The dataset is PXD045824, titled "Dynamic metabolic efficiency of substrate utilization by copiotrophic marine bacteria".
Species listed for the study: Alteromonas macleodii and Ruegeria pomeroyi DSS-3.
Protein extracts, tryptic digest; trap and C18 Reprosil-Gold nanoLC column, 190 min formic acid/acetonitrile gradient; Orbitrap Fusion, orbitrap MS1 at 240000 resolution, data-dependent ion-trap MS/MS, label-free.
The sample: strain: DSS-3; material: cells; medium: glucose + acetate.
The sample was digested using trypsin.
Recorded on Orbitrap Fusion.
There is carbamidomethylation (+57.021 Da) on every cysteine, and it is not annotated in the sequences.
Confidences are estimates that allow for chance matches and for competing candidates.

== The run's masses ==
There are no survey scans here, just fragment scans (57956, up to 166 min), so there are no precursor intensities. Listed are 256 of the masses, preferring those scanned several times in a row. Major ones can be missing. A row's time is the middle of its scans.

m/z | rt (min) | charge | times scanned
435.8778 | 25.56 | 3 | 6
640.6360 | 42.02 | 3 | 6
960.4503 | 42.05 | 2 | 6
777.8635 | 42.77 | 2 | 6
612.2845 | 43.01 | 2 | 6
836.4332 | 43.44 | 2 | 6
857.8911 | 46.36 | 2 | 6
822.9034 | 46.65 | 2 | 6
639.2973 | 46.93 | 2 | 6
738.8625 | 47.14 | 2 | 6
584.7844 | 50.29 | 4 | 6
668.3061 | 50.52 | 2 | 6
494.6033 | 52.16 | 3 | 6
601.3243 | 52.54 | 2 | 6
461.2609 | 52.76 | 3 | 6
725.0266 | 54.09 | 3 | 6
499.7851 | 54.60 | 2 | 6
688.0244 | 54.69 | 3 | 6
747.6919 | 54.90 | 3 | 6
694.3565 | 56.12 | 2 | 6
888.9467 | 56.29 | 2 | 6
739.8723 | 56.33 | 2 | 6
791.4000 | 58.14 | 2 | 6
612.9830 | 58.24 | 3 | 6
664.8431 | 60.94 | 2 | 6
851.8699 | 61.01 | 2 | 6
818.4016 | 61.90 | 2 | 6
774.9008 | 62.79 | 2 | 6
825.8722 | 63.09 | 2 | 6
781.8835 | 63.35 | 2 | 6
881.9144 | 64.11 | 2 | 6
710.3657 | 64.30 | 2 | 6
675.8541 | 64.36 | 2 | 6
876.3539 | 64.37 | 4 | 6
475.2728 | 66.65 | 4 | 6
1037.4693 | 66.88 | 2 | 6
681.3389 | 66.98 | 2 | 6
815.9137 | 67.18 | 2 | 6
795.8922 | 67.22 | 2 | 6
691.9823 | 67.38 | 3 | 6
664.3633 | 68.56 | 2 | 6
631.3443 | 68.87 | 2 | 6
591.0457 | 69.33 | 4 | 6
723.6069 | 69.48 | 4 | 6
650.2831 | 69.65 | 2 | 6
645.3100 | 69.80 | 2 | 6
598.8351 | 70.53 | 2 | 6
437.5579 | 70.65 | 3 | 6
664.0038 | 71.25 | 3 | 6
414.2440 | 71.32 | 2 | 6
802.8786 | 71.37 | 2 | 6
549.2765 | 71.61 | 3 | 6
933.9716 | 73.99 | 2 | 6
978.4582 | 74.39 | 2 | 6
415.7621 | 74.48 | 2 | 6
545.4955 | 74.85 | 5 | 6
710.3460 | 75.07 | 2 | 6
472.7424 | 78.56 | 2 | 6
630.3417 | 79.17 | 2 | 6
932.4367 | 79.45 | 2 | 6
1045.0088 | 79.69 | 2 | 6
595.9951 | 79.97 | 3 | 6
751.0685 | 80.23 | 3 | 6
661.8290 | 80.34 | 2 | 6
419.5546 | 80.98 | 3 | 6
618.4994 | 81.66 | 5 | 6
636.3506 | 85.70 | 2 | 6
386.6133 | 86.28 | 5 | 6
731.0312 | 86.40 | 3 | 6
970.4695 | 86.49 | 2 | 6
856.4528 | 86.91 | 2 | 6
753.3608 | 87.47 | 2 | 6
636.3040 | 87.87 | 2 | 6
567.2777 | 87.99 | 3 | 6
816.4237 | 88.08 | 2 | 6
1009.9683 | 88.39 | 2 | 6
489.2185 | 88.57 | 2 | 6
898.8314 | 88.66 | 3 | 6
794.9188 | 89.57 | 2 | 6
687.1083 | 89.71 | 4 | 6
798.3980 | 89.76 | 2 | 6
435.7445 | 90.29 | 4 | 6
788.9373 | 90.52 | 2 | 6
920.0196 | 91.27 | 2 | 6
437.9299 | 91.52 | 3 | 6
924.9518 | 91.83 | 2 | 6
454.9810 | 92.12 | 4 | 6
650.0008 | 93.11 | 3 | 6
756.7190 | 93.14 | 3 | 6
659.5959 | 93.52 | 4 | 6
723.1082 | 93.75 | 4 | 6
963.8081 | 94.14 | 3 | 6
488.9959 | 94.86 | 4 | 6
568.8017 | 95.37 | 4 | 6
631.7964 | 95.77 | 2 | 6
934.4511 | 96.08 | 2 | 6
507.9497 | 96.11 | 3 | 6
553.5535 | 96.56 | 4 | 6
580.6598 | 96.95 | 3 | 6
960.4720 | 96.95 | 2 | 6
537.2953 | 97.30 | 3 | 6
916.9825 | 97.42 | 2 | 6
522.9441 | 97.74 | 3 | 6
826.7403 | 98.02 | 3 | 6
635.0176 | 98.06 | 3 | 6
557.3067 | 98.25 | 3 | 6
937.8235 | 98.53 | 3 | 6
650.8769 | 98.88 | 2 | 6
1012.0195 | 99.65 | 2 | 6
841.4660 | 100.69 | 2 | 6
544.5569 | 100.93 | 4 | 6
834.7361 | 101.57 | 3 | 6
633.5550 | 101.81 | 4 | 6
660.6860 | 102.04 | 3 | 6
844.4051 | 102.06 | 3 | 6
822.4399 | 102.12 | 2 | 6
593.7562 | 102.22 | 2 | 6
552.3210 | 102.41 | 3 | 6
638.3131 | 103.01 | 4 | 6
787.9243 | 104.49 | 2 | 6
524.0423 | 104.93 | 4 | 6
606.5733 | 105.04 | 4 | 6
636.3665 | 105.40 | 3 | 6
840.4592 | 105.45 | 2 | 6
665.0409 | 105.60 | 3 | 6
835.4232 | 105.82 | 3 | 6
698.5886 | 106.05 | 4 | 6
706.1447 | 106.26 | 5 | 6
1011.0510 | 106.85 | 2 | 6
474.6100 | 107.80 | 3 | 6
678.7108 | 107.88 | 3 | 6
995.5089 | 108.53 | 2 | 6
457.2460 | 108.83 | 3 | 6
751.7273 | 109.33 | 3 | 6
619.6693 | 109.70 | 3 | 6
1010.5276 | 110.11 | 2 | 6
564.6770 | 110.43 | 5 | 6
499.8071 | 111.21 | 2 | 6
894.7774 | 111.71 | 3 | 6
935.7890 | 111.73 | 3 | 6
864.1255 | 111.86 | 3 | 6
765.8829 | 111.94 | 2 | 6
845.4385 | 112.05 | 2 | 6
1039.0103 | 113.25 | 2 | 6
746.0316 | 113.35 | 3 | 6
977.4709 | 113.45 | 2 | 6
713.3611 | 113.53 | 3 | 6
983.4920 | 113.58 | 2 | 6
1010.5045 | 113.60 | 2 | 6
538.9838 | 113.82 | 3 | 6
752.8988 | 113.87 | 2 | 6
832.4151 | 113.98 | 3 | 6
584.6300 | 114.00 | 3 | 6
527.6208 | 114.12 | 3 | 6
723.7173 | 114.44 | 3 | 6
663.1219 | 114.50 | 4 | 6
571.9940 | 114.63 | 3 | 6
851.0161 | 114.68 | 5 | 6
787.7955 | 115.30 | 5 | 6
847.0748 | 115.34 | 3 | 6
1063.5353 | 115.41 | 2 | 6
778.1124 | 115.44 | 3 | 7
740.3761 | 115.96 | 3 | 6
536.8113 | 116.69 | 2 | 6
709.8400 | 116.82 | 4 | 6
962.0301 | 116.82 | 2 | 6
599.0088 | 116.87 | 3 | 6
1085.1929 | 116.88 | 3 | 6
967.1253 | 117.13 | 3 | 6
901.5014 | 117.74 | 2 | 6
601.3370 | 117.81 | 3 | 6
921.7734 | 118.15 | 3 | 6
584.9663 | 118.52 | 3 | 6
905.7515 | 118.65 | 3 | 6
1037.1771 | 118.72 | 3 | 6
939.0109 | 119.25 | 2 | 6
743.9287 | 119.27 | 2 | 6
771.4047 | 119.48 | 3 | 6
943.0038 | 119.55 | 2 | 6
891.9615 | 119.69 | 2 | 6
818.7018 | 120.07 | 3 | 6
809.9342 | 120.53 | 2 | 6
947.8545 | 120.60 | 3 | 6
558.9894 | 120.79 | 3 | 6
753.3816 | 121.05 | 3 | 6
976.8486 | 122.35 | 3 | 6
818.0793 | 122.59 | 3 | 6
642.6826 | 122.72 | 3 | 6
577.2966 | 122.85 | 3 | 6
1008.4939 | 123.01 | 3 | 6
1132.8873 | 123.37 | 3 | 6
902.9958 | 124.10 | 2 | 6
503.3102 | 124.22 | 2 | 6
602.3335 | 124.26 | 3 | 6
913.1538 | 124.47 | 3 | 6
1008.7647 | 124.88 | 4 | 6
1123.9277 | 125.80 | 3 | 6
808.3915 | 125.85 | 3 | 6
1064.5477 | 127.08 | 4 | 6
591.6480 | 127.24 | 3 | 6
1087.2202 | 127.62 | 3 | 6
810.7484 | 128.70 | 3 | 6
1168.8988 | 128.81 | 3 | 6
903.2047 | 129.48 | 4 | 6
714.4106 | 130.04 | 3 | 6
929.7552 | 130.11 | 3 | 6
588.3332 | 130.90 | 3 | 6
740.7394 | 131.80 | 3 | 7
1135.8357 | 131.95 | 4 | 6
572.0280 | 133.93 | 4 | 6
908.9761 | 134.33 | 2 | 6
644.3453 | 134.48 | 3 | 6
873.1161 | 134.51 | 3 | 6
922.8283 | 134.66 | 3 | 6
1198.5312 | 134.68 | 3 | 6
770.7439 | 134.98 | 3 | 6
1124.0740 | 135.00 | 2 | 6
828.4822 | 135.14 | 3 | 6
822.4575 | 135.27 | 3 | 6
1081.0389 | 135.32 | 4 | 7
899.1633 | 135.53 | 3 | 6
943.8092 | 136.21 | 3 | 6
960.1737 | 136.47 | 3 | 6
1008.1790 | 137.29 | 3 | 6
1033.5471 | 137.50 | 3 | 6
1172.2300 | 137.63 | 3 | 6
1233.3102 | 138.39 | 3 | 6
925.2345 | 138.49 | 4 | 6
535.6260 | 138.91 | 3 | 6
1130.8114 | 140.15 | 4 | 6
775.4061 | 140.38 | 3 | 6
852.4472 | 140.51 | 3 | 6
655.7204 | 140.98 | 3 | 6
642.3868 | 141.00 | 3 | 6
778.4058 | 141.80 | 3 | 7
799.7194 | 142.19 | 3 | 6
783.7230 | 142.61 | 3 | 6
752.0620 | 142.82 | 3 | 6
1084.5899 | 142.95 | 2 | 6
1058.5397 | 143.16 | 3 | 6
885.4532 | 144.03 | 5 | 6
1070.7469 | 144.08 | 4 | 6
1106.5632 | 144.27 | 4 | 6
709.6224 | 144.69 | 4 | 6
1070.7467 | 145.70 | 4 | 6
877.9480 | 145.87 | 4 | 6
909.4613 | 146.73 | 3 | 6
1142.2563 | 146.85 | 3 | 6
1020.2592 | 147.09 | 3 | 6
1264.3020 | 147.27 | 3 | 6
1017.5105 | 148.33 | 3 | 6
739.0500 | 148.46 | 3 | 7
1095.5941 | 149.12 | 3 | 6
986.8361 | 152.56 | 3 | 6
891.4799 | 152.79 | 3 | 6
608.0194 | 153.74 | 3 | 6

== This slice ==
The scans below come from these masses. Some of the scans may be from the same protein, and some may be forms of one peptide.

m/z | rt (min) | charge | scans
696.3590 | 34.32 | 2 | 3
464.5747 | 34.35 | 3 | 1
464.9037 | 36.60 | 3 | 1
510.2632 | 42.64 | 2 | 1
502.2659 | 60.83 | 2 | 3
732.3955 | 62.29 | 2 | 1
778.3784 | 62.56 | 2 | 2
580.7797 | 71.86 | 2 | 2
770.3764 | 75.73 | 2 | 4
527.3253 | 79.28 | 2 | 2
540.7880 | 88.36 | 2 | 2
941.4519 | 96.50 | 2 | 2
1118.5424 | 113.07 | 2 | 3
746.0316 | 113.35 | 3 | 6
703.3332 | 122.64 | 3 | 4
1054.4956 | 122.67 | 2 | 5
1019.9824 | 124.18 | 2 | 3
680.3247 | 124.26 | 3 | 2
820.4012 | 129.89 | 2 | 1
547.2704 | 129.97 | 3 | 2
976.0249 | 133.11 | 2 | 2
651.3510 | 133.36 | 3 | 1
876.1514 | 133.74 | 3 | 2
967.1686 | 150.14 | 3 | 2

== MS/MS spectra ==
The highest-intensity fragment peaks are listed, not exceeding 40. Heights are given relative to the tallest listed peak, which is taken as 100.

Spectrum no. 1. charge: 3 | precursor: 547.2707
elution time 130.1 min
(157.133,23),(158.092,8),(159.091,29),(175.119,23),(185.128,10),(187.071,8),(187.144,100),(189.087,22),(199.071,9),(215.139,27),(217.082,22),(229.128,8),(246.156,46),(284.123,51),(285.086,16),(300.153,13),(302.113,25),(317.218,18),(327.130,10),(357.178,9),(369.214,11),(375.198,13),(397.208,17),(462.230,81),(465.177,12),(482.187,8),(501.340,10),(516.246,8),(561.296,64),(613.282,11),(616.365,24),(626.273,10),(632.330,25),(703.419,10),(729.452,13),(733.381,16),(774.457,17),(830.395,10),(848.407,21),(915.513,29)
Explained peaks: 158.092 -> y(1)-17, 159.091 -> imm. W, 175.119 -> y(1), 187.144 -> a(2), 189.087 -> int(DT-28), 199.071 -> int(DT-18), 215.139 -> b(2), 217.082 -> int(DT), 229.128 -> y(2)-17, 246.156 -> y(2), 302.113 -> int(WD), 375.198 -> y(3), 462.230 -> y(4), 465.177 -> int(WDY), 516.246 -> b(4), 561.296 -> y(5), 632.330 -> y(6), 733.381 -> y(7), 830.395 -> y(8)-18, 848.407 -> y(8)
Proposed sequence: TIWDYLDTAVSEAR
Confidence: high, 99%

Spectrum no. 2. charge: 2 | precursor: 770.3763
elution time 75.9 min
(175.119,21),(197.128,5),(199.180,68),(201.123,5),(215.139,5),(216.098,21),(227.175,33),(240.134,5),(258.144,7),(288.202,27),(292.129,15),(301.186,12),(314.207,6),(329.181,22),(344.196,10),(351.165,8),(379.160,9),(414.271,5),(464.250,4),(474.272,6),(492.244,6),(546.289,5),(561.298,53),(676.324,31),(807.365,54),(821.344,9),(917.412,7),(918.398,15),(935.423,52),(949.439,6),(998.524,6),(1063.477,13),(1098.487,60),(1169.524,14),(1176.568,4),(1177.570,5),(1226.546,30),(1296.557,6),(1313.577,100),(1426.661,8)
Explained peaks: 175.119 -> y(1), 199.180 -> a(2), 201.123 -> int(LS), 216.098 -> int(SGA), 227.175 -> b(2), 240.134 -> int(LSG-18), 258.144 -> int(LSG), 288.202 -> y(2), 292.129 -> int(YQ), 314.207 -> b(3), 329.181 -> int(LSGA), 379.160 -> int(SGAY), 561.298 -> y(5), 676.324 -> y(6), 807.365 -> y(7), 917.412 -> y(8)-18, 918.398 -> y(8)-17, 935.423 -> y(8), 1098.487 -> y(9), 1169.524 -> y(10), 1226.546 -> y(11), 1296.557 -> y(12)-17, 1313.577 -> y(12), 1426.661 -> y(13)
Proposed sequence: ILSGAYQMDSGEIR
Confidence: high, 99%

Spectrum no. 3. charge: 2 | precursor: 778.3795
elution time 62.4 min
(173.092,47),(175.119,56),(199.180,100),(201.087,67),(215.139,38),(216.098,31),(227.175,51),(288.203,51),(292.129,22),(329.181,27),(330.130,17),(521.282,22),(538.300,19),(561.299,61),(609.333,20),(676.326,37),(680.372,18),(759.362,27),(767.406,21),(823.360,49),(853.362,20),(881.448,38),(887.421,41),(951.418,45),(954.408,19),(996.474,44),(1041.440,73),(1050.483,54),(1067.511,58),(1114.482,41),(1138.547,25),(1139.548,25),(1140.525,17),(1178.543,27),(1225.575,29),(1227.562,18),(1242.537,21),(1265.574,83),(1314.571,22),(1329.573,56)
Against scan 2, this peptide measures about 16.01 Da heavier. Recurring here: that scan's b(2), y(1), y(2), y(5) and y(6). Shifted by that mass: scan 2's y(7) to 823.360, y(8) to 951.418, y(9) to 1114.482, y(11) to 1242.537, y(12) to 1329.573.
Explained peaks: 175.119 -> y(1), 199.180 -> a(2), 216.098 -> int(SGA), 227.175 -> b(2), 288.203 -> y(2), 292.129 -> int(GAY), 329.181 -> int(LSGA), 561.299 -> y(5), 676.326 -> y(6), 759.362 -> y(7)-64, 823.360 -> y(7), 887.421 -> y(8)-64, 951.418 -> y(8), 1050.483 -> y(9)-64, 1114.482 -> y(9), 1178.543 -> y(11)-64, 1242.537 -> y(11), 1265.574 -> y(12)-64, 1329.573 -> y(12)
Proposed sequence: ILSGAYQM(+15.99)DSGEIR
Confidence: fairly high, 90%
Looks chimeric with: AEESAADNSAASYLR, 2+, precursor 777.86. Ions: 201.087 -> b(2), 330.130 -> b(3), 538.300 -> y(4), 609.333 -> y(5), 680.372 -> y(6), 767.406 -> y(7), 881.448 -> y(8), 996.474 -> y(9), 1067.511 -> y(10), 1138.547 -> y(11), 1225.575 -> y(12)

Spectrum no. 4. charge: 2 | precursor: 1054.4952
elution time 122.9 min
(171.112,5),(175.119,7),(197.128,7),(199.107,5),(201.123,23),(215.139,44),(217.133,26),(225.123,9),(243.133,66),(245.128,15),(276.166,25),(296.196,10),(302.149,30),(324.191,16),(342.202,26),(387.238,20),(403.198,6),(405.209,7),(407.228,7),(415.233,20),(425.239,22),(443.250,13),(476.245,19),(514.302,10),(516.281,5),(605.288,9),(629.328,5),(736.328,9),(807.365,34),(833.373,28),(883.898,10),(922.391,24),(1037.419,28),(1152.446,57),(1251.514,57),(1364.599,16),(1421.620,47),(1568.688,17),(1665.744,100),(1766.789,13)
Explained peaks: 171.112 -> int(GL), 175.119 -> y(1), 199.107 -> int(TP), 201.123 -> int(VT), 215.139 -> a(2), 217.133 -> int(PF-28), 225.123 -> b(2)-18, 243.133 -> b(2), 245.128 -> int(PF), 276.166 -> y(2), 302.149 -> int(PFG), 324.191 -> b(3)-18, 342.202 -> b(3), 403.198 -> int(TPFG), 405.209 -> y(3), 415.233 -> int(PFGL), 425.239 -> b(4)-18, 443.250 -> b(4), 476.245 -> y(4), 514.302 -> int(PFGLV), 605.288 -> y(5), 629.328 -> int(PFGLVD), 736.328 -> y(6), 807.365 -> y(7), 833.373 -> y(15)(2+), 883.898 -> y(16)(2+), 922.391 -> y(8), 1037.419 -> y(9), 1152.446 -> y(10), 1251.514 -> y(11), 1364.599 -> y(12), 1421.620 -> y(13), 1568.688 -> y(14), 1665.744 -> y(15), 1766.789 -> y(16)
Proposed sequence: ELVTPFGLVDDDAMEAETR
Confidence: high, 99%

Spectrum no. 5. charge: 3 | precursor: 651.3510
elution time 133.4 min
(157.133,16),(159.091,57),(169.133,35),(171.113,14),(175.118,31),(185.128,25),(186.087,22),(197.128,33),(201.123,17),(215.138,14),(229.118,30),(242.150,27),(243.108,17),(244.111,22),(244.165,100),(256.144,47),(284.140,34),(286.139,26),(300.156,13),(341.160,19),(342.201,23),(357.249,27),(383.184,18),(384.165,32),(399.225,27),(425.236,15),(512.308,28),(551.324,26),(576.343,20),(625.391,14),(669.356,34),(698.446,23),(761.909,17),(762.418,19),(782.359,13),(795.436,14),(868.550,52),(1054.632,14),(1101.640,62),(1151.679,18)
Explained peaks: 159.091 -> imm. W, 186.087 -> b(2), 243.108 -> b(3), 244.165 -> y(2), 300.156 -> int(GIE), 341.160 -> int(PWG), 342.201 -> int(IEV), 357.249 -> y(3), 399.225 -> int(GIEV), 576.343 -> y(10)(2+), 698.446 -> y(6), 782.359 -> b(8)-18, 868.550 -> y(8), 1054.632 -> y(9), 1151.679 -> y(10)
Proposed sequence: ANGWVSGQPWGIEVLLPK via the M+1 peak
Confidence: fairly high, 90%

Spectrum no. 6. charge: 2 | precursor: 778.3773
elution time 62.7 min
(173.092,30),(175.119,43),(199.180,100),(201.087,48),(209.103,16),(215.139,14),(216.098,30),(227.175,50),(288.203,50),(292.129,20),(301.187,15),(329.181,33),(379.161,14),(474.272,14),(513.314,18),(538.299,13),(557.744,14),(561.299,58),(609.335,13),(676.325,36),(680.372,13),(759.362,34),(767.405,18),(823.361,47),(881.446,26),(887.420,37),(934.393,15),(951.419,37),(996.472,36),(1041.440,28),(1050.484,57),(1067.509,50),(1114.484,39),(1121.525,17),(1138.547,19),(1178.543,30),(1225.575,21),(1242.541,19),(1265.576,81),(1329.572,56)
Same precursor as scan 3 and at about the same time. Recurring here: that scan's y(2), y(5), y(6), y(7), y(8), y(9), y(11) and y(12).
Explained peaks: 175.119 -> y(1), 199.180 -> a(2), 216.098 -> int(SGA), 227.175 -> b(2), 288.203 -> y(2), 292.129 -> int(YQ), 329.181 -> int(LSGA), 379.161 -> int(SGAY), 474.272 -> y(4), 557.744 -> y(9)(2+), 561.299 -> y(5), 676.325 -> y(6), 759.362 -> y(7)-64, 823.361 -> y(7), 887.420 -> y(8)-64, 934.393 -> y(8)-17, 951.419 -> y(8), 1050.484 -> y(9)-64, 1114.484 -> y(9), 1121.525 -> y(10)-64, 1178.543 -> y(11)-64, 1242.541 -> y(11), 1265.576 -> y(12)-64, 1329.572 -> y(12)
Proposed sequence: ILSGAYQM(+15.99)DSGEIR
Confidence: high, 99%
Looks chimeric with: AEESAADNSAASYLR, 2+, precursor 777.86. Ions: 201.087 -> b(2), 538.299 -> y(4), 609.335 -> y(5), 680.372 -> y(6), 767.405 -> y(7), 881.446 -> y(8), 996.472 -> y(9), 1067.509 -> y(10), 1138.547 -> y(11), 1225.575 -> y(12)

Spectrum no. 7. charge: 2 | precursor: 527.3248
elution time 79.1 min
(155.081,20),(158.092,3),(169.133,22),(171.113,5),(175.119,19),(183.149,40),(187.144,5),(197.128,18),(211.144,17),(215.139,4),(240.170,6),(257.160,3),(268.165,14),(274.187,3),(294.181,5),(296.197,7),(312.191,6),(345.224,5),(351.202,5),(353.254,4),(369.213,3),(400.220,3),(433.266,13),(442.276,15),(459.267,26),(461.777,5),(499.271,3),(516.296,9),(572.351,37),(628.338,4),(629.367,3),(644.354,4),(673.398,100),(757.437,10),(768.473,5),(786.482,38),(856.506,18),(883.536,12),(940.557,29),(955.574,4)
Explained peaks: 155.081 -> int(GP), 158.092 -> y(1)-17, 171.113 -> b(2), 175.119 -> y(1), 183.149 -> int(PL-28), 187.144 -> int(LT-28), 197.128 -> int(LT-18), 211.144 -> int(PL), 215.139 -> int(LT), 240.170 -> a(3), 257.160 -> y(2)-17, 268.165 -> b(3), 274.187 -> y(2), 294.181 -> int(PLT-18), 312.191 -> int(PLT), 345.224 -> y(3), 369.213 -> int(GPLT), 400.220 -> int(TINA), 433.266 -> y(8)-18(2+), 442.276 -> y(8)(2+), 459.267 -> y(4), 461.777 -> y(9)-18(2+), 572.351 -> y(5), 673.398 -> y(6), 768.473 -> y(7)-18, 786.482 -> y(7), 883.536 -> y(8), 940.557 -> y(9)
Proposed sequence: IGPLTINAVR
Confidence: high, 99%

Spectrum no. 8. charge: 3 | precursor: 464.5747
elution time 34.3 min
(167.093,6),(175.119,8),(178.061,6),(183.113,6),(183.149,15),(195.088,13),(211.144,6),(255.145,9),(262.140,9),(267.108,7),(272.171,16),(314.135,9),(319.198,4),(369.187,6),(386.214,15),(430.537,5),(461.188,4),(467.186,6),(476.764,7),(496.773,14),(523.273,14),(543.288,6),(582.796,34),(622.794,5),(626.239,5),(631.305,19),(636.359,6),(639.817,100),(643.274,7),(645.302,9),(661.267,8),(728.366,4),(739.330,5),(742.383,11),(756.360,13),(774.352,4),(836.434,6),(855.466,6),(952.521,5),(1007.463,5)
Explained peaks: 175.119 -> y(1), 255.145 -> y(2)-17, 262.140 -> y(4)(2+), 272.171 -> y(2), 369.187 -> y(3)-17, 386.214 -> y(3), 496.773 -> y(8)(2+), 523.273 -> y(4), 582.796 -> y(10)(2+), 631.305 -> y(11)-17(2+), 636.359 -> y(5), 639.817 -> y(11)(2+), 728.366 -> a(7), 739.330 -> b(7)-17, 756.360 -> b(7), 836.434 -> y(7)
Proposed sequence: INGDRAEIHNPR
Confidence: high, 99%

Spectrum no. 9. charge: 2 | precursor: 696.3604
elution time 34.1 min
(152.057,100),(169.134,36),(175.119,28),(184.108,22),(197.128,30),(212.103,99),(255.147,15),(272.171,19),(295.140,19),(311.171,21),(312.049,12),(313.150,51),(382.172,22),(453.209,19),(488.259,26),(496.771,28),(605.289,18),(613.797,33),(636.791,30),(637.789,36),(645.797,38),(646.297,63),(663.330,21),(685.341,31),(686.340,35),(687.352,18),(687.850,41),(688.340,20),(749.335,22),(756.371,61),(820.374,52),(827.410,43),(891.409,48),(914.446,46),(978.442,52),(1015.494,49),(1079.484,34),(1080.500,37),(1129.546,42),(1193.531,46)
Same neutral mass as scan 8, at another charge and at about the same time. Recurring here: scan 8's b(7), y(1), y(2) and y(8)(2+).
Explained peaks: 175.119 -> y(1), 255.147 -> y(2)-17, 272.171 -> y(2), 382.172 -> b(4)-18, 488.259 -> y(8)-17(2+), 496.771 -> y(8)(2+), 687.352 -> precursor-18(2+), 687.850 -> precursor-17(2+), 756.371 -> b(7)
Proposed sequence: INGDRAEIHNPR
Confidence: fairly high, 90%
Looks chimeric with: VPNTSAANM(+15.99)AQNR, 2+, precursor 695.33. Ions: 197.128 -> b(2), 311.171 -> b(3), 749.335 -> y(6), 820.374 -> y(7), 891.409 -> y(8), 978.442 -> y(9), 1079.484 -> y(10), 1193.531 -> y(11)

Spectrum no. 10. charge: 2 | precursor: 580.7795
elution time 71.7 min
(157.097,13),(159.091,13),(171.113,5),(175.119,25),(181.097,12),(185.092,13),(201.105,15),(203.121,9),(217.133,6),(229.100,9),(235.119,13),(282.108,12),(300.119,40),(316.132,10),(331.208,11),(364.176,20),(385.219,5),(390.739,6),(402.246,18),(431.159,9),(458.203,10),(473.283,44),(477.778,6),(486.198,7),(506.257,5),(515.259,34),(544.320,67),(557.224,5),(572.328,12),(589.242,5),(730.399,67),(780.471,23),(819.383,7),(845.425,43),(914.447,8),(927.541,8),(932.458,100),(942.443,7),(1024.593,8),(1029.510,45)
Explained peaks: 157.097 -> int(GV), 159.091 -> imm. W, 175.119 -> y(1), 185.092 -> int(PS), 201.105 -> a(2), 229.100 -> b(2), 282.108 -> int(PSD-18), 300.119 -> int(PSD), 316.132 -> b(3), 331.208 -> y(3), 385.219 -> y(4)-17, 402.246 -> y(4), 431.159 -> b(4), 473.283 -> y(5), 486.198 -> int(PSDW), 506.257 -> y(10)-18(2+), 515.259 -> y(10)(2+), 544.320 -> y(6), 730.399 -> y(7), 845.425 -> y(8), 914.447 -> y(9)-18, 932.458 -> y(9), 1029.510 -> y(10)
Proposed sequence: MPSDWAAAGVR
Confidence: high, 99%

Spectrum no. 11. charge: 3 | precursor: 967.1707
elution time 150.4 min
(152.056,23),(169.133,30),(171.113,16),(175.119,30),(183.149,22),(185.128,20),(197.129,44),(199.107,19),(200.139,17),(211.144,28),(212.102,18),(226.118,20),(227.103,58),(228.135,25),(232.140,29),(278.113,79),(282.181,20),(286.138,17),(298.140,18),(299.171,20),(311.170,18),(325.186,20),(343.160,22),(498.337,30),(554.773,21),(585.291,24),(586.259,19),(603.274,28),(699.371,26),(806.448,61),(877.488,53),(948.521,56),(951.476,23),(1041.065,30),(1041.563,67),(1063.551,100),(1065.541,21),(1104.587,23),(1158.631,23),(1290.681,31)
Explained peaks: 175.119 -> y(1), 232.140 -> y(2), 278.113 -> b(2), 343.160 -> int(DNL), 603.274 -> b(5)-18, 806.448 -> y(7), 877.488 -> y(8), 948.521 -> y(9), 1063.551 -> y(10), 1158.631 -> y(11)-18, 1290.681 -> y(12)
Proposed sequence: YNIETIYQTLALADNLDAASNLFLGR
Confidence: fairly high, 90%

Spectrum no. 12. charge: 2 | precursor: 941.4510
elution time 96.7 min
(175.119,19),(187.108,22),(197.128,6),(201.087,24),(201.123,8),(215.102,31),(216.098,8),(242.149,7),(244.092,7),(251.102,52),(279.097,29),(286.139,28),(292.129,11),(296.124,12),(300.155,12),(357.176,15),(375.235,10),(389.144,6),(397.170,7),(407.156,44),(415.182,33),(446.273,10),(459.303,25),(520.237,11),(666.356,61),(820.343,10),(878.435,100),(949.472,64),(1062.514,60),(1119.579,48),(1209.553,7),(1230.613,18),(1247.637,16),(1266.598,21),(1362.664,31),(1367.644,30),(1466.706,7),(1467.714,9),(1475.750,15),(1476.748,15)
Explained peaks: 175.119 -> y(1), 201.123 -> int(SL), 216.098 -> int(DQ-28), 242.149 -> int(QL), 244.092 -> int(DQ), 251.102 -> a(2), 279.097 -> b(2), 292.129 -> int(YQ), 357.176 -> int(QLD), 375.235 -> y(3), 389.144 -> b(3)-18, 407.156 -> b(3), 446.273 -> y(4), 520.237 -> b(4), 666.356 -> y(6), 820.343 -> b(7), 878.435 -> y(8), 949.472 -> y(9), 1119.579 -> y(11), 1230.613 -> y(12)-17, 1247.637 -> y(12), 1362.664 -> y(13), 1475.750 -> y(14), 1476.748 -> y(14) M+1
Proposed sequence: DYQLDQGLAPDGYASLR
Confidence: high, 99%

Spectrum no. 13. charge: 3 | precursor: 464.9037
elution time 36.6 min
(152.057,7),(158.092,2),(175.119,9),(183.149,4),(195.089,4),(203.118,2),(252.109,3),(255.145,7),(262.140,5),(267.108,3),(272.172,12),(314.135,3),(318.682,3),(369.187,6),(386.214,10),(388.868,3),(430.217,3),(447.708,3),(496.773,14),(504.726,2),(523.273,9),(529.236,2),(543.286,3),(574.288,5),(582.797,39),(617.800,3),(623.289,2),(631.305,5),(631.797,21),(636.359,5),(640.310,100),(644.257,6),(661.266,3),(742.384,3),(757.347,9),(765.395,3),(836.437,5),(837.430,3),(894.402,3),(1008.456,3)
Against scan 9, this peptide measures about 0.98 Da heavier. The peaks in common include scan 9's y(1), y(2) and y(8)(2+). Moved by the same mass: that scan's b(7) to 757.347.
Explained peaks: 158.092 -> y(1)-17, 175.119 -> y(1), 252.109 -> int(HN), 255.145 -> y(2)-17, 262.140 -> y(4)(2+), 272.172 -> y(2), 318.682 -> y(5)(2+), 369.187 -> y(3)-17, 386.214 -> y(3), 388.868 -> y(10)(3+), 496.773 -> y(8)(2+), 523.273 -> y(4), 574.288 -> y(10)-17(2+), 582.797 -> y(10)(2+), 631.305 -> y(11)-18(2+), 631.797 -> y(11)-17(2+), 636.359 -> y(5), 640.310 -> y(11)(2+), 757.347 -> b(7), 765.395 -> y(6), 836.437 -> y(7)
Proposed sequence: IN(+0.98)GDRAEIHNPR
Confidence: high, 99%

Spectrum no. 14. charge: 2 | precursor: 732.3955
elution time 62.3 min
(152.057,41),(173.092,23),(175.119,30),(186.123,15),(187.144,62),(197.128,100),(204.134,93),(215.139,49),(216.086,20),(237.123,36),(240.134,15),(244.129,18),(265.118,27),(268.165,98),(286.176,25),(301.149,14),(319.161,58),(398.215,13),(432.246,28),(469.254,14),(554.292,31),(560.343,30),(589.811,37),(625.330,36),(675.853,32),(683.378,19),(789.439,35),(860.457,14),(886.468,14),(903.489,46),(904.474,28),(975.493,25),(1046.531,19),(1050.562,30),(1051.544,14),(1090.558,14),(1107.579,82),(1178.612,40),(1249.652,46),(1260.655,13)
Explained peaks: 173.092 -> int(TA), 186.123 -> y(2)-18, 187.144 -> a(2), 197.128 -> b(2)-18, 204.134 -> y(2), 215.139 -> b(2), 244.129 -> int(TAA), 268.165 -> b(3)-18, 286.176 -> b(3), 301.149 -> y(3)-18, 319.161 -> y(3), 432.246 -> y(4), 554.292 -> y(10)(2+), 560.343 -> y(5), 589.811 -> y(11)(2+), 625.330 -> y(12)(2+), 675.853 -> y(13)(2+), 789.439 -> y(7), 886.468 -> y(8)-17, 903.489 -> y(8), 1050.562 -> y(9), 1090.558 -> y(10)-17, 1107.579 -> y(10), 1178.612 -> y(11), 1249.652 -> y(12), 1260.655 -> b(12)
Proposed sequence: LTAAGFNTQKIDGK
Confidence: high, 99%

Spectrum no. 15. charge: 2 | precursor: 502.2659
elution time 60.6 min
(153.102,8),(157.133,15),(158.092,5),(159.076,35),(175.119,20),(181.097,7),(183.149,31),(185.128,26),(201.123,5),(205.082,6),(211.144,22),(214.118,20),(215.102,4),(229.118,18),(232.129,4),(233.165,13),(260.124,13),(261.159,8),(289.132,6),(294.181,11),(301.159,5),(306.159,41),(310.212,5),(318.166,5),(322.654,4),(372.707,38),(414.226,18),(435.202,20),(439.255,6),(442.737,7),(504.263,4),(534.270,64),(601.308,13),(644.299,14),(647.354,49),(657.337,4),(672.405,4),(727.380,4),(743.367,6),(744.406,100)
Explained peaks: 158.092 -> y(1)-17, 159.076 -> b(2), 175.119 -> y(1), 183.149 -> int(PL-28), 201.123 -> int(VE-28), 211.144 -> int(PL), 229.118 -> int(VE), 232.129 -> a(3), 260.124 -> b(3), 289.132 -> y(2)-17, 306.159 -> y(2), 310.212 -> int(PLV), 372.707 -> y(6)(2+), 414.226 -> y(7)-18(2+), 435.202 -> y(3), 439.255 -> int(PLVE), 442.737 -> y(8)-18(2+), 534.270 -> y(4), 647.354 -> y(5), 727.380 -> y(6)-17, 744.406 -> y(6)
Proposed sequence: TGTPLVEMR
Confidence: high, 99%

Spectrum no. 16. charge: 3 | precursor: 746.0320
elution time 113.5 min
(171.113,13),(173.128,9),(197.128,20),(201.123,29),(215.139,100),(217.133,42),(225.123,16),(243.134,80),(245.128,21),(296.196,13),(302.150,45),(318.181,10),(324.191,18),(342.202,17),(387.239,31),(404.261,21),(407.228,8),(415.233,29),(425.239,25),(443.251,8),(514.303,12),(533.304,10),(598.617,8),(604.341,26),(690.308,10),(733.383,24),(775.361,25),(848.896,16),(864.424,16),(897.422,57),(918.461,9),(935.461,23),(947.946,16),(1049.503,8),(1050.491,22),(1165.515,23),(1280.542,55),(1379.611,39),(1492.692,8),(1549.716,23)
Against scan 4, this peptide measures about 128.10 Da heavier. Shared peaks include that scan's b(2), b(3) and b(4). Shifted by that mass: that scan's y(2) to 404.261 (y(3) here), y(3) to 533.304 (y(4) here), y(4) to 604.341 (y(5) here), y(5) to 733.383 (y(6) here), y(6) to 864.424 (y(7) here).
Explained peaks: 171.113 -> int(GL), 173.128 -> int(VT-28), 201.123 -> int(VT), 215.139 -> a(2), 217.133 -> int(PF-28), 225.123 -> b(2)-18, 243.134 -> b(2), 245.128 -> int(PF), 302.150 -> int(PFG), 318.181 -> int(FGL), 324.191 -> b(3)-18, 342.202 -> b(3), 387.239 -> y(3)-17, 404.261 -> y(3), 415.233 -> int(PFGL), 425.239 -> b(4)-18, 443.251 -> b(4), 514.303 -> int(PFGLV), 533.304 -> y(4), 604.341 -> y(5), 690.308 -> y(12)(2+), 733.383 -> y(6), 775.361 -> y(14)(2+), 848.896 -> y(15)(2+), 864.424 -> y(7), 897.422 -> y(16)(2+), 935.461 -> y(8), 947.946 -> y(17)(2+), 1050.491 -> y(9), 1165.515 -> y(10), 1280.542 -> y(11), 1379.611 -> y(12), 1492.692 -> y(13), 1549.716 -> y(14)
Proposed sequence: ELVTPFGLVDDDAMEAETRK
Confidence: high, 99%

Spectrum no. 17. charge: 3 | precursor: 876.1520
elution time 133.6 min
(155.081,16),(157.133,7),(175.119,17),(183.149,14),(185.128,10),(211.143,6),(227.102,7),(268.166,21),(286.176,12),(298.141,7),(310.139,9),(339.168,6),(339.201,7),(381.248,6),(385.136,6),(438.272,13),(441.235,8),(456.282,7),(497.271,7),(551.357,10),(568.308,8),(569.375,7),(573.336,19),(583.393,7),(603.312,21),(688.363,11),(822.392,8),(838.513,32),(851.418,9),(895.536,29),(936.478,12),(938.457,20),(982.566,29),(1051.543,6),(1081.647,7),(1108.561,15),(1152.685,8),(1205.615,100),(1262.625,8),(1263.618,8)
Explained peaks: 155.081 -> int(PG), 157.133 -> a(2), 175.119 -> y(1), 183.149 -> int(LP-28), 185.128 -> b(2), 211.143 -> int(LP), 268.166 -> b(3)-18, 286.176 -> b(3), 339.201 -> int(ALPG), 381.248 -> b(4)-18, 438.272 -> b(5)-18, 456.282 -> b(5), 497.271 -> int(PATLN), 551.357 -> b(6)-18, 568.308 -> int(PATLNA), 573.336 -> y(5), 603.312 -> y(11)(2+), 688.363 -> y(6), 851.418 -> y(7), 938.457 -> y(8), 1051.543 -> y(9), 1108.561 -> y(10), 1205.615 -> y(11)
Proposed sequence: ALTLGITPATLNAALPGLSYDAEVVR
Confidence: high, 99%
Looks chimeric with: ETPIPDGDPLQVIVAVSGPSAPVLVR, 3+, precursor 876.15. Ions: 441.235 -> b(4), 583.393 -> y(5), 838.513 -> y(8), 895.536 -> y(9), 982.566 -> y(10), 1262.625 -> b(12)

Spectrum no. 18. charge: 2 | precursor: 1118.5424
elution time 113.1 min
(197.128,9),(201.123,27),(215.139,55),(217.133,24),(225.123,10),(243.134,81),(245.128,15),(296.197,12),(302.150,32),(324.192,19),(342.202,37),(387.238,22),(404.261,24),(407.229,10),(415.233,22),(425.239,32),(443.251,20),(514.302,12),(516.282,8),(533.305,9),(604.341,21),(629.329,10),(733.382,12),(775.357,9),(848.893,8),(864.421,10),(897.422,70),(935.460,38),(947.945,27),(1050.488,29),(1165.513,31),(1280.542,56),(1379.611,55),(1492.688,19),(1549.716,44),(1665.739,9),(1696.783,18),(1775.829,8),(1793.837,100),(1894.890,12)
Same neutral mass as scan 16, in a different charge state and at about the same time. Shared peaks include that scan's y(11), y(12), y(13), y(14), y(14)(2+), y(15)(2+), y(16)(2+) and y(17)(2+).
Explained peaks: 201.123 -> int(VT), 215.139 -> a(2), 217.133 -> int(PF-28), 225.123 -> b(2)-18, 243.134 -> b(2), 245.128 -> int(PF), 302.150 -> int(PFG), 324.192 -> b(3)-18, 342.202 -> b(3), 387.238 -> y(3)-17, 404.261 -> y(3), 415.233 -> int(PFGL), 425.239 -> b(4)-18, 443.251 -> b(4), 514.302 -> int(PFGLV), 516.282 -> y(4)-17, 533.305 -> y(4), 604.341 -> y(5), 629.329 -> int(PFGLVD), 733.382 -> y(6), 775.357 -> y(14)(2+), 848.893 -> y(15)(2+), 864.421 -> y(7), 897.422 -> y(16)(2+), 935.460 -> y(8), 947.945 -> y(17)(2+), 1050.488 -> y(9), 1165.513 -> y(10), 1280.542 -> y(11), 1379.611 -> y(12), 1492.688 -> y(13), 1549.716 -> y(14), 1696.783 -> y(15), 1775.829 -> y(16)-18, 1793.837 -> y(16), 1894.890 -> y(17)
Proposed sequence: ELVTPFGLVDDDAMEAETRK
Confidence: high, 99%

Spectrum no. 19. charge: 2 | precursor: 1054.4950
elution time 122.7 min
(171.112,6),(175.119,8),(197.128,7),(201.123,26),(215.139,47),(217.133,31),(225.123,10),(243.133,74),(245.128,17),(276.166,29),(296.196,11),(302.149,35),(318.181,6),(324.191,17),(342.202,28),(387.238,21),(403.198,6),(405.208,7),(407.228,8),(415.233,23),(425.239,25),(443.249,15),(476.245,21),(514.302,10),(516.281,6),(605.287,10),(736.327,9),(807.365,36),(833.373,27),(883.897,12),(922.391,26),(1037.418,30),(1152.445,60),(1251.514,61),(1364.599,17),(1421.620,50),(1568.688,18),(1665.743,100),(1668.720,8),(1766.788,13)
The same precursor as scan 4 and at about the same time. Recurring here: that scan's y(11), y(12), y(13), y(14), y(15), y(15)(2+), y(16) and y(16)(2+).
Explained peaks: 171.112 -> int(GL), 175.119 -> y(1), 201.123 -> int(VT), 215.139 -> a(2), 217.133 -> int(PF-28), 225.123 -> b(2)-18, 243.133 -> b(2), 245.128 -> int(PF), 276.166 -> y(2), 302.149 -> int(PFG), 318.181 -> int(FGL), 324.191 -> b(3)-18, 342.202 -> b(3), 403.198 -> int(TPFG), 405.208 -> y(3), 415.233 -> int(PFGL), 425.239 -> b(4)-18, 443.249 -> b(4), 476.245 -> y(4), 514.302 -> int(PFGLV), 605.287 -> y(5), 736.327 -> y(6), 807.365 -> y(7), 833.373 -> y(15)(2+), 883.897 -> y(16)(2+), 922.391 -> y(8), 1037.418 -> y(9), 1152.445 -> y(10), 1251.514 -> y(11), 1364.599 -> y(12), 1421.620 -> y(13), 1568.688 -> y(14), 1665.743 -> y(15), 1766.788 -> y(16)
Proposed sequence: ELVTPFGLVDDDAMEAETR
Confidence: high, 99%

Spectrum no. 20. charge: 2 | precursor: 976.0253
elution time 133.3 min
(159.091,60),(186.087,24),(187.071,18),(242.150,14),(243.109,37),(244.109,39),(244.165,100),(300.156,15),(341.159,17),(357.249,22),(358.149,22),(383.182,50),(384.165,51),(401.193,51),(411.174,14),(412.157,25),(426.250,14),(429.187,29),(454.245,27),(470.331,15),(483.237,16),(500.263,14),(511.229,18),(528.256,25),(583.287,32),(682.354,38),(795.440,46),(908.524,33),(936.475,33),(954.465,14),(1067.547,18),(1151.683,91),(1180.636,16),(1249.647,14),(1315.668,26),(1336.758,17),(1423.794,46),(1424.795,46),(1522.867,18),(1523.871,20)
Explained peaks: 159.091 -> imm. W, 186.087 -> b(2), 243.109 -> b(3), 244.109 -> int(GW), 244.165 -> y(2), 300.156 -> int(GIE), 341.159 -> int(PWG), 357.249 -> y(3), 358.149 -> int(NGW), 401.193 -> a(4), 411.174 -> b(4)-18, 412.157 -> b(4)-17, 429.187 -> b(4), 454.245 -> int(PWGI), 470.331 -> y(4), 500.263 -> a(5), 511.229 -> b(5)-17, 528.256 -> b(5), 583.287 -> int(PWGIE), 682.354 -> int(PWGIEV), 1151.683 -> y(10), 1336.758 -> y(12), 1423.794 -> y(13), 1424.795 -> y(13) M+1, 1522.867 -> y(14), 1523.871 -> y(14) M+1
Proposed sequence: ANGWVSGQPWGIEVLLPK
Confidence: high, 98%

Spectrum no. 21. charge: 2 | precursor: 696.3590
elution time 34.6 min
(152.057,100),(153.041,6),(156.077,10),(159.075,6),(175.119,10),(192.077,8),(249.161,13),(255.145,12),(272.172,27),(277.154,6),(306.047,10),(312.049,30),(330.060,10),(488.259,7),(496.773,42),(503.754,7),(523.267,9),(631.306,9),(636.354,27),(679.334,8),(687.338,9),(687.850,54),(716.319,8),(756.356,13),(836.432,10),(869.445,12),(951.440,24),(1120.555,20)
Same neutral mass as scan 8, at another charge and at about the same time. Recurring here: scan 8's b(7), y(1), y(2), y(4), y(5), y(7) and y(8)(2+).
Explained peaks: 175.119 -> y(1), 255.145 -> y(2)-17, 272.172 -> y(2), 488.259 -> y(8)-17(2+), 496.773 -> y(8)(2+), 503.754 -> b(9)(2+), 523.267 -> y(4), 631.306 -> y(11)-17(2+), 636.354 -> y(5), 687.850 -> precursor-17(2+), 756.356 -> b(7), 836.432 -> y(7), 869.445 -> b(8), 1120.555 -> b(10)
Proposed sequence: INGDRAEIHNPR
Confidence: high, 99%

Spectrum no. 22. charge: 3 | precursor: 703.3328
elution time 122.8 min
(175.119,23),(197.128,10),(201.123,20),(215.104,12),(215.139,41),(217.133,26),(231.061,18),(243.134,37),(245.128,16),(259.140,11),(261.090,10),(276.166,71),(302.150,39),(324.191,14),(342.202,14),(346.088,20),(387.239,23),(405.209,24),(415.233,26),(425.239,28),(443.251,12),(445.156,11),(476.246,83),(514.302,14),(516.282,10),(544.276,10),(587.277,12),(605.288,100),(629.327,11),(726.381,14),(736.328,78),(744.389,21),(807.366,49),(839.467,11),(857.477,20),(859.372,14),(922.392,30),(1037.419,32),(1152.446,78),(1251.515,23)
The same neutral mass as scan 4, in a different charge state and at about the same time. Shared peaks include that scan's y(4), y(5), y(6), y(7), y(8), y(9), y(10) and y(11).
Explained peaks: 175.119 -> y(1), 201.123 -> int(VT), 215.104 -> int(VD), 215.139 -> a(2), 217.133 -> int(PF-28), 231.061 -> int(DD), 243.134 -> b(2), 245.128 -> int(PF), 259.140 -> y(2)-17, 261.090 -> int(ME), 276.166 -> y(2), 302.150 -> int(PFG), 324.191 -> b(3)-18, 342.202 -> b(3), 346.088 -> int(DDD), 405.209 -> y(3), 415.233 -> int(PFGL), 425.239 -> b(4)-18, 443.251 -> b(4), 445.156 -> int(VDDD), 476.246 -> y(4), 514.302 -> int(PFGLV), 587.277 -> y(5)-18, 605.288 -> y(5), 629.327 -> int(PFGLVD), 726.381 -> b(7)-18, 736.328 -> y(6), 744.389 -> b(7), 807.366 -> y(7), 839.467 -> b(8)-18, 857.477 -> b(8), 922.392 -> y(8), 1037.419 -> y(9), 1152.446 -> y(10), 1251.515 -> y(11)
Proposed sequence: ELVTPFGLVDDDAMEAETR
Confidence: high, 99%

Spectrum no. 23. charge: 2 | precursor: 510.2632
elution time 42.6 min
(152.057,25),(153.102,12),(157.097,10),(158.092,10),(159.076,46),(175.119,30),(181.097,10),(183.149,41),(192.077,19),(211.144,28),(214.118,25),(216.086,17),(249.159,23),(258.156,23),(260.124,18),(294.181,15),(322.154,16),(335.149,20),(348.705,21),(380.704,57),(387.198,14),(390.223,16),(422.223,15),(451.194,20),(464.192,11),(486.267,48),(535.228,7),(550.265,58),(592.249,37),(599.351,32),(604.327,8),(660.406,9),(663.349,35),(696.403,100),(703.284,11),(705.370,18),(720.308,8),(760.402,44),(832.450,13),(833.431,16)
Against scan 15, this peptide measures about 15.99 Da heavier. Shared peaks include scan 15's b(2), b(3) and y(1). Shifted by that mass: that scan's y(2) to 322.154, y(3) to 451.194, y(4) to 550.265, y(5) to 663.349, y(6) to 760.402.
Explained peaks: 158.092 -> y(1)-17, 159.076 -> b(2), 175.119 -> y(1), 258.156 -> y(2)-64, 260.124 -> b(3), 322.154 -> y(2), 348.705 -> y(6)-64(2+), 380.704 -> y(6)(2+), 387.198 -> y(3)-64, 422.223 -> y(7)-18(2+), 451.194 -> y(3), 486.267 -> y(4)-64, 550.265 -> y(4), 599.351 -> y(5)-64, 663.349 -> y(5), 696.403 -> y(6)-64, 760.402 -> y(6)
Proposed sequence: TGTPLVEM(+15.99)R
Confidence: high, 99%

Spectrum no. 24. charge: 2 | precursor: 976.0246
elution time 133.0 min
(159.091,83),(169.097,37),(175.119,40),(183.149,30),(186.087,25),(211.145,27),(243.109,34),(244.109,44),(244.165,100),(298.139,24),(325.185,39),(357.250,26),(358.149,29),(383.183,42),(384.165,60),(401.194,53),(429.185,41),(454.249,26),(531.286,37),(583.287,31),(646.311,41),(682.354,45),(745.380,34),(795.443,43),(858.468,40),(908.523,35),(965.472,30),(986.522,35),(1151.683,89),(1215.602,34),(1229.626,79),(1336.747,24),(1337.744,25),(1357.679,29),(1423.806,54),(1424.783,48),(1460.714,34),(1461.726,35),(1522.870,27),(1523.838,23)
Same precursor as scan 20 and at about the same time. Recurring here: scan 20's b(3), b(4), y(2), y(3), y(10), y(12), y(13) and y(14).
Explained peaks: 159.091 -> imm. W, 186.087 -> b(2), 243.109 -> b(3), 244.165 -> y(2), 357.250 -> y(3), 358.149 -> int(NGW), 401.194 -> a(4), 429.185 -> b(4), 454.249 -> int(PWGI), 583.287 -> int(PWGIE), 682.354 -> int(PWGIEV), 1151.683 -> y(10), 1336.747 -> y(12), 1337.744 -> y(12) M+1, 1423.806 -> y(13), 1522.870 -> y(14)
Proposed sequence: ANGWVSGQPWGIEVLLPK
Confidence: fairly high, 90%

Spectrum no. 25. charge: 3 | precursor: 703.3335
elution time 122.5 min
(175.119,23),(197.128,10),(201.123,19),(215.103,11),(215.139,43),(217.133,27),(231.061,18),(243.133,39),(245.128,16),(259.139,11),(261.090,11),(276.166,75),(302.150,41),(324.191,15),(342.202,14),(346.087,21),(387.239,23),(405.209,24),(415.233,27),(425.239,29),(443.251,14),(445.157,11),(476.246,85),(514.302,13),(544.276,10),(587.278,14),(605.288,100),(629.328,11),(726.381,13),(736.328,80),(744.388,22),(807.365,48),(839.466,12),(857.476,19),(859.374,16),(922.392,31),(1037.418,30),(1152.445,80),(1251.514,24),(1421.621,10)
The same precursor as scan 22 and at about the same time. The peaks in common include scan 22's y(4), y(5), y(6), y(7), y(8), y(9), y(10) and y(11).
Explained peaks: 175.119 -> y(1), 201.123 -> int(VT), 215.103 -> int(VD), 215.139 -> a(2), 217.133 -> int(PF-28), 231.061 -> int(DD), 243.133 -> b(2), 245.128 -> int(PF), 259.139 -> y(2)-17, 261.090 -> int(ME), 276.166 -> y(2), 302.150 -> int(PFG), 324.191 -> b(3)-18, 342.202 -> b(3), 346.087 -> int(DDD), 405.209 -> y(3), 415.233 -> int(PFGL), 425.239 -> b(4)-18, 443.251 -> b(4), 445.157 -> int(VDDD), 476.246 -> y(4), 514.302 -> int(PFGLV), 587.278 -> y(5)-18, 605.288 -> y(5), 629.328 -> int(PFGLVD), 726.381 -> b(7)-18, 736.328 -> y(6), 744.388 -> b(7), 807.365 -> y(7), 839.466 -> b(8)-18, 857.476 -> b(8), 922.392 -> y(8), 1037.418 -> y(9), 1152.445 -> y(10), 1251.514 -> y(11), 1421.621 -> y(13)
Proposed sequence: ELVTPFGLVDDDAMEAETR
Confidence: high, 99%

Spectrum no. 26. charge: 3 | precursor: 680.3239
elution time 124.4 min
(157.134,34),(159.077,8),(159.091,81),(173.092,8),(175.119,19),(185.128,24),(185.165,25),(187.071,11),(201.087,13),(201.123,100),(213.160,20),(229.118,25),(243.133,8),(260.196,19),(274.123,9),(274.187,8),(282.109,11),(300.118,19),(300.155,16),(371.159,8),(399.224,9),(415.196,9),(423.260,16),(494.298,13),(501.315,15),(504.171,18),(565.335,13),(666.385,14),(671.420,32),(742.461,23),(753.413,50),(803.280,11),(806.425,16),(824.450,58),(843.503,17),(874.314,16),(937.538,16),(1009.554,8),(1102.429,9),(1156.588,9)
Explained peaks: 157.134 -> int(AL-28), 159.077 -> int(AS), 159.091 -> imm. W, 173.092 -> int(TA), 185.128 -> int(AL), 187.071 -> int(DA), 201.123 -> a(2), 229.118 -> b(2), 260.196 -> y(2), 282.109 -> int(DPS-18), 300.118 -> int(DPS), 300.155 -> int(DAL), 371.159 -> int(PSDA), 415.196 -> b(3), 423.260 -> y(3), 494.298 -> y(4), 504.171 -> int(WSDD), 565.335 -> y(5), 666.385 -> y(6), 753.413 -> y(7), 824.450 -> y(8), 937.538 -> y(9), 1102.429 -> b(10)
Proposed sequence: DIWSDDPSDALASTAAYLK
Confidence: high, 99%
Looks chimeric with: VLADLEGANADQTAGINIVR, 3+, precursor 680.69. Ions: 175.119 -> y(1), 213.160 -> b(2), 274.187 -> y(2), 399.224 -> b(4), 501.315 -> y(4), 671.420 -> y(6), 742.461 -> y(7), 843.503 -> y(8)

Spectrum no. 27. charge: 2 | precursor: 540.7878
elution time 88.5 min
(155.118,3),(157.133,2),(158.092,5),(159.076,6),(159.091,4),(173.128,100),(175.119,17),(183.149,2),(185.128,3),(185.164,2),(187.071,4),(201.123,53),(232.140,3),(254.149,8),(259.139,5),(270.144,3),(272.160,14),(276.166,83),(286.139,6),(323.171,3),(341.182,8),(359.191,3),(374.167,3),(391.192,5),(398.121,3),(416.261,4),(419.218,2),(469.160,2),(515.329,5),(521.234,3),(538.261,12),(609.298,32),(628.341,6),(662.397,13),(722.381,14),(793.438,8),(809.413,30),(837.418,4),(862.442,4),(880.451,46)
Explained peaks: 157.133 -> int(LA-28), 158.092 -> y(1)-17, 159.076 -> int(AS), 173.128 -> a(2), 175.119 -> y(1), 185.128 -> int(LA), 201.123 -> b(2), 254.149 -> b(3)-18, 259.139 -> y(2)-17, 272.160 -> b(3), 276.166 -> y(2), 341.182 -> b(4)-18, 359.191 -> b(4), 374.167 -> y(3)-17, 391.192 -> y(3), 521.234 -> y(4)-17, 538.261 -> y(4), 609.298 -> y(5), 722.381 -> y(6), 809.413 -> y(7), 862.442 -> y(8)-18, 880.451 -> y(8)
Proposed sequence: SLASLAFDTR
Confidence: high, 99%

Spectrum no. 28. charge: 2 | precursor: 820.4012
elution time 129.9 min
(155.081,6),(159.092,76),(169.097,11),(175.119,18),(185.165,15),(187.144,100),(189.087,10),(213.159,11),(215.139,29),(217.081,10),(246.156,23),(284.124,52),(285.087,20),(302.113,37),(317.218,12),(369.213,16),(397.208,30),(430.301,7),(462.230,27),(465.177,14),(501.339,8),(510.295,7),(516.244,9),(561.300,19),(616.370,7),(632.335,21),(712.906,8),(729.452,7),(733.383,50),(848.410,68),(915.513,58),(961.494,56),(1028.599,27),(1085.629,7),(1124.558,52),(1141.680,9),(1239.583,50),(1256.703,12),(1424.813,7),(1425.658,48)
The same neutral mass as scan 1, in a different charge state and at about the same time. Recurring here: that scan's b(4), y(1), y(2), y(4), y(5), y(6), y(7) and y(8).
Explained peaks: 159.092 -> imm. W, 175.119 -> y(1), 187.144 -> a(2), 215.139 -> b(2), 246.156 -> y(2), 302.113 -> int(WD), 462.230 -> y(4), 465.177 -> int(WDY), 516.244 -> b(4), 561.300 -> y(5), 632.335 -> y(6), 733.383 -> y(7), 848.410 -> y(8), 961.494 -> y(9), 1124.558 -> y(10), 1239.583 -> y(11), 1425.658 -> y(12)
Proposed sequence: TIWDYLDTAVSEAR
Confidence: high, 99%
Looks chimeric with: SEPADLIGEIDALGIK, 2+, precursor 820.94. Ions: 217.081 -> b(2), 317.218 -> y(3), 430.301 -> y(4), 501.339 -> y(5), 729.452 -> y(7), 915.513 -> y(9), 1028.599 -> y(10), 1141.680 -> y(11), 1256.703 -> y(12)

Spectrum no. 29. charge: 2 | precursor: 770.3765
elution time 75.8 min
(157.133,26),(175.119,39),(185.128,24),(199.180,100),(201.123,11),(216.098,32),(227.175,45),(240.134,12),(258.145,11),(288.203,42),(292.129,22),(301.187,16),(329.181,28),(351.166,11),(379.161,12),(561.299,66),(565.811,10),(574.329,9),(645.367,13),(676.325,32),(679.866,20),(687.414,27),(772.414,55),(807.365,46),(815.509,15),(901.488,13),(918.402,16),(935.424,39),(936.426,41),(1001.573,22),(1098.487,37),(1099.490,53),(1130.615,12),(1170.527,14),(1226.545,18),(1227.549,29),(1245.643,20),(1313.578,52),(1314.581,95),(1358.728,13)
The same precursor as scan 2 and at about the same time. Recurring here: that scan's y(2), y(5), y(6), y(7), y(8), y(9), y(11) and y(12).
Explained peaks: 175.119 -> y(1), 199.180 -> a(2), 201.123 -> int(LS), 216.098 -> int(SGA), 227.175 -> b(2), 240.134 -> int(LSG-18), 258.145 -> int(LSG), 288.203 -> y(2), 292.129 -> int(YQ), 329.181 -> int(LSGA), 379.161 -> int(SGAY), 561.299 -> y(5), 676.325 -> y(6), 807.365 -> y(7), 918.402 -> y(8)-17, 935.424 -> y(8), 936.426 -> y(8) M+1, 1098.487 -> y(9), 1226.545 -> y(11), 1313.578 -> y(12)
Proposed sequence: ILSGAYQMDSGEIR
Confidence: high, 99%

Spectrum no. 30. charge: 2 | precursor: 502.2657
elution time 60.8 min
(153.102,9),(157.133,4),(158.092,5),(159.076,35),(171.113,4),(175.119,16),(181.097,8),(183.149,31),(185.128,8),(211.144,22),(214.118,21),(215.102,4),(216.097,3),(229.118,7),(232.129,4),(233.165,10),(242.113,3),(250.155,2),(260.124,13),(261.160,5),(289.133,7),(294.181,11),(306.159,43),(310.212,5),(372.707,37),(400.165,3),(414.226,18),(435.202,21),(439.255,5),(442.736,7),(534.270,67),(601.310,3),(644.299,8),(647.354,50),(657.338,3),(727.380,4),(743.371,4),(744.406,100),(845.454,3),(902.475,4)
Same precursor as scan 15 and at about the same time. Recurring here: scan 15's b(3), y(1), y(2), y(3), y(4), y(5), y(6) and y(6)(2+).
Explained peaks: 158.092 -> y(1)-17, 159.076 -> b(2), 175.119 -> y(1), 183.149 -> int(PL-28), 211.144 -> int(PL), 229.118 -> int(VE), 232.129 -> a(3), 242.113 -> b(3)-18, 260.124 -> b(3), 289.133 -> y(2)-17, 306.159 -> y(2), 310.212 -> int(PLV), 372.707 -> y(6)(2+), 414.226 -> y(7)-18(2+), 435.202 -> y(3), 439.255 -> int(PLVE), 442.736 -> y(8)-18(2+), 534.270 -> y(4), 647.354 -> y(5), 727.380 -> y(6)-17, 744.406 -> y(6), 845.454 -> y(7), 902.475 -> y(8)
Proposed sequence: TGTPLVEMR
Confidence: high, 99%

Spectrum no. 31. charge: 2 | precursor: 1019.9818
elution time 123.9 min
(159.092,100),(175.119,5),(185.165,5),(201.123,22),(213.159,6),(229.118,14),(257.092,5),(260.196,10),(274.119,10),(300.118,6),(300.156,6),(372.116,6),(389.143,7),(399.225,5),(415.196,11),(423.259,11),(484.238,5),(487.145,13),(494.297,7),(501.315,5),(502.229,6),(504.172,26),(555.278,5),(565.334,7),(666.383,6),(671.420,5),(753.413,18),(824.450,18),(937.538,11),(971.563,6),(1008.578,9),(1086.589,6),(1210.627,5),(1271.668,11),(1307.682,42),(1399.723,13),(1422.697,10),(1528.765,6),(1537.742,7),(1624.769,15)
The same neutral mass as scan 26, at another charge and at about the same time. Recurring here: that scan's y(2), y(3), y(4), y(5), y(6), y(7), y(8) and y(9).
Explained peaks: 159.092 -> imm. W, 201.123 -> a(2), 229.118 -> b(2), 260.196 -> y(2), 274.119 -> int(WS), 300.118 -> int(DPS), 300.156 -> int(DAL), 389.143 -> int(WSD), 415.196 -> b(3), 423.259 -> y(3), 484.238 -> int(PSDAL), 494.297 -> y(4), 502.229 -> b(4), 504.172 -> int(WSDD), 555.278 -> int(PSDALA), 565.334 -> y(5), 666.383 -> y(6), 753.413 -> y(7), 824.450 -> y(8), 937.538 -> y(9), 1008.578 -> y(10), 1210.627 -> y(12), 1307.682 -> y(13), 1422.697 -> y(14), 1537.742 -> y(15), 1624.769 -> y(16)
Proposed sequence: DIWSDDPSDALASTAAYLK
Confidence: high, 99%

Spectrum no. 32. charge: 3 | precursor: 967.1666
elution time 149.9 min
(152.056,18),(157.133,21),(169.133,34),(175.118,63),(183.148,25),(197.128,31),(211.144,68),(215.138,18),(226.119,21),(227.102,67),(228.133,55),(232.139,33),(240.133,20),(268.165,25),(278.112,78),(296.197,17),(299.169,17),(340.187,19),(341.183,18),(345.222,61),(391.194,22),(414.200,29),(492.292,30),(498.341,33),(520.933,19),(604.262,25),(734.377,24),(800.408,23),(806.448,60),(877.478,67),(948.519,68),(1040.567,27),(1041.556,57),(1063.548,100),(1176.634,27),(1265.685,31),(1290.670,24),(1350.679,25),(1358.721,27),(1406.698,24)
Same precursor as scan 11. The peaks in common include scan 11's b(2), y(1), y(2), y(7), y(8), y(9), y(10) and y(12).
Explained peaks: 175.118 -> y(1), 197.128 -> int(TI-18), 215.138 -> int(TI), 228.133 -> int(NI), 232.139 -> y(2), 278.112 -> b(2), 345.222 -> y(3), 391.194 -> b(3), 492.292 -> y(4), 604.262 -> b(5)-17, 734.377 -> b(6), 806.448 -> y(7), 877.478 -> y(8), 948.519 -> y(9), 1063.548 -> y(10), 1176.634 -> y(11), 1290.670 -> y(12), 1406.698 -> b(12)-17
Proposed sequence: YNIETIYQTLALADNLDAASNLFLGR
Confidence: high, 99%

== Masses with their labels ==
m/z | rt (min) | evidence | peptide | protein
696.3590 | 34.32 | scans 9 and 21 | INGDRAEIHNPR | xylG
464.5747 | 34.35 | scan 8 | INGDRAEIHNPR | xylG
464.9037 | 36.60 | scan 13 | IN(+0.98)GDRAEIHNPR | xylG
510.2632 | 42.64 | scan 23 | TGTPLVEM(+15.99)R | xylG
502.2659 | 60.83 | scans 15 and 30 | TGTPLVEMR | xylG
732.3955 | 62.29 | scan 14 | LTAAGFNTQKIDGK | Peptidoglycan binding domain protein (Q5LMS4)
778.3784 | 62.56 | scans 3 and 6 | ILSGAYQM(+15.99)DSGEIR | xylG
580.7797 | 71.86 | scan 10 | MPSDWAAAGVR | Peptidoglycan binding domain protein (Q5LMS4)
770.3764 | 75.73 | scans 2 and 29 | ILSGAYQMDSGEIR | xylG
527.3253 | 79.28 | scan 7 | IGPLTINAVR | Peptidoglycan binding domain protein (Q5LMS4)
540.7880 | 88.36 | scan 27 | SLASLAFDTR | Peptidoglycan binding domain protein (Q5LMS4)
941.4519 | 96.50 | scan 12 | DYQLDQGLAPDGYASLR | Peptidoglycan binding domain protein (Q5LMS4)
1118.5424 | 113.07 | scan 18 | ELVTPFGLVDDDAMEAETRK | xylG
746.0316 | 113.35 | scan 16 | ELVTPFGLVDDDAMEAETRK | xylG
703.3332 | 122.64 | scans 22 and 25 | ELVTPFGLVDDDAMEAETR | xylG
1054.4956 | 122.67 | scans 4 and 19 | ELVTPFGLVDDDAMEAETR | xylG
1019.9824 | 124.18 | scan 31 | DIWSDDPSDALASTAAYLK | Peptidoglycan binding domain protein (Q5LMS4)
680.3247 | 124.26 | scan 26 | DIWSDDPSDALASTAAYLK | Peptidoglycan binding domain protein (Q5LMS4)
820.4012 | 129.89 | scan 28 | TIWDYLDTAVSEAR | Peptidoglycan binding domain protein (Q5LMS4)
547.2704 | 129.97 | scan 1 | TIWDYLDTAVSEAR | Peptidoglycan binding domain protein (Q5LMS4)
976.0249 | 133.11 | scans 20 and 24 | ANGWVSGQPWGIEVLLPK | Peptidoglycan binding domain protein (Q5LMS4)
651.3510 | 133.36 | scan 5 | ANGWVSGQPWGIEVLLPK via the M+1 peak | Peptidoglycan binding domain protein (Q5LMS4)
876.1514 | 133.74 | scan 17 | ALTLGITPATLNAALPGLSYDAEVVR | Peptidoglycan binding domain protein (Q5LMS4)
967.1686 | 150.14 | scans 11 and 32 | YNIETIYQTLALADNLDAASNLFLGR | xylG

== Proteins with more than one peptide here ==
- Scans 1, 5, 7, 10, 12, 14, 17, 20, 24, 26, 27, 28 and 31: 9 peptides of Peptidoglycan binding domain protein (SPO3488, Q5LMS4). These scans cover residues 63-88, 99-112, 163-172, 230-266, 280-290 and 374-414 of its 423 residues.
- Scans 2, 3, 4, 6, 8, 9, 11, 13, 15, 16, 18, 19, 21, 22, 23, 25, 29, 30 and 32: 6 peptides of Xylose ABC transporter, ATP-binding protein (xylG, Q5LV39). These scans cover residues 6-14, 55-80 and 85-130 of its 256 residues.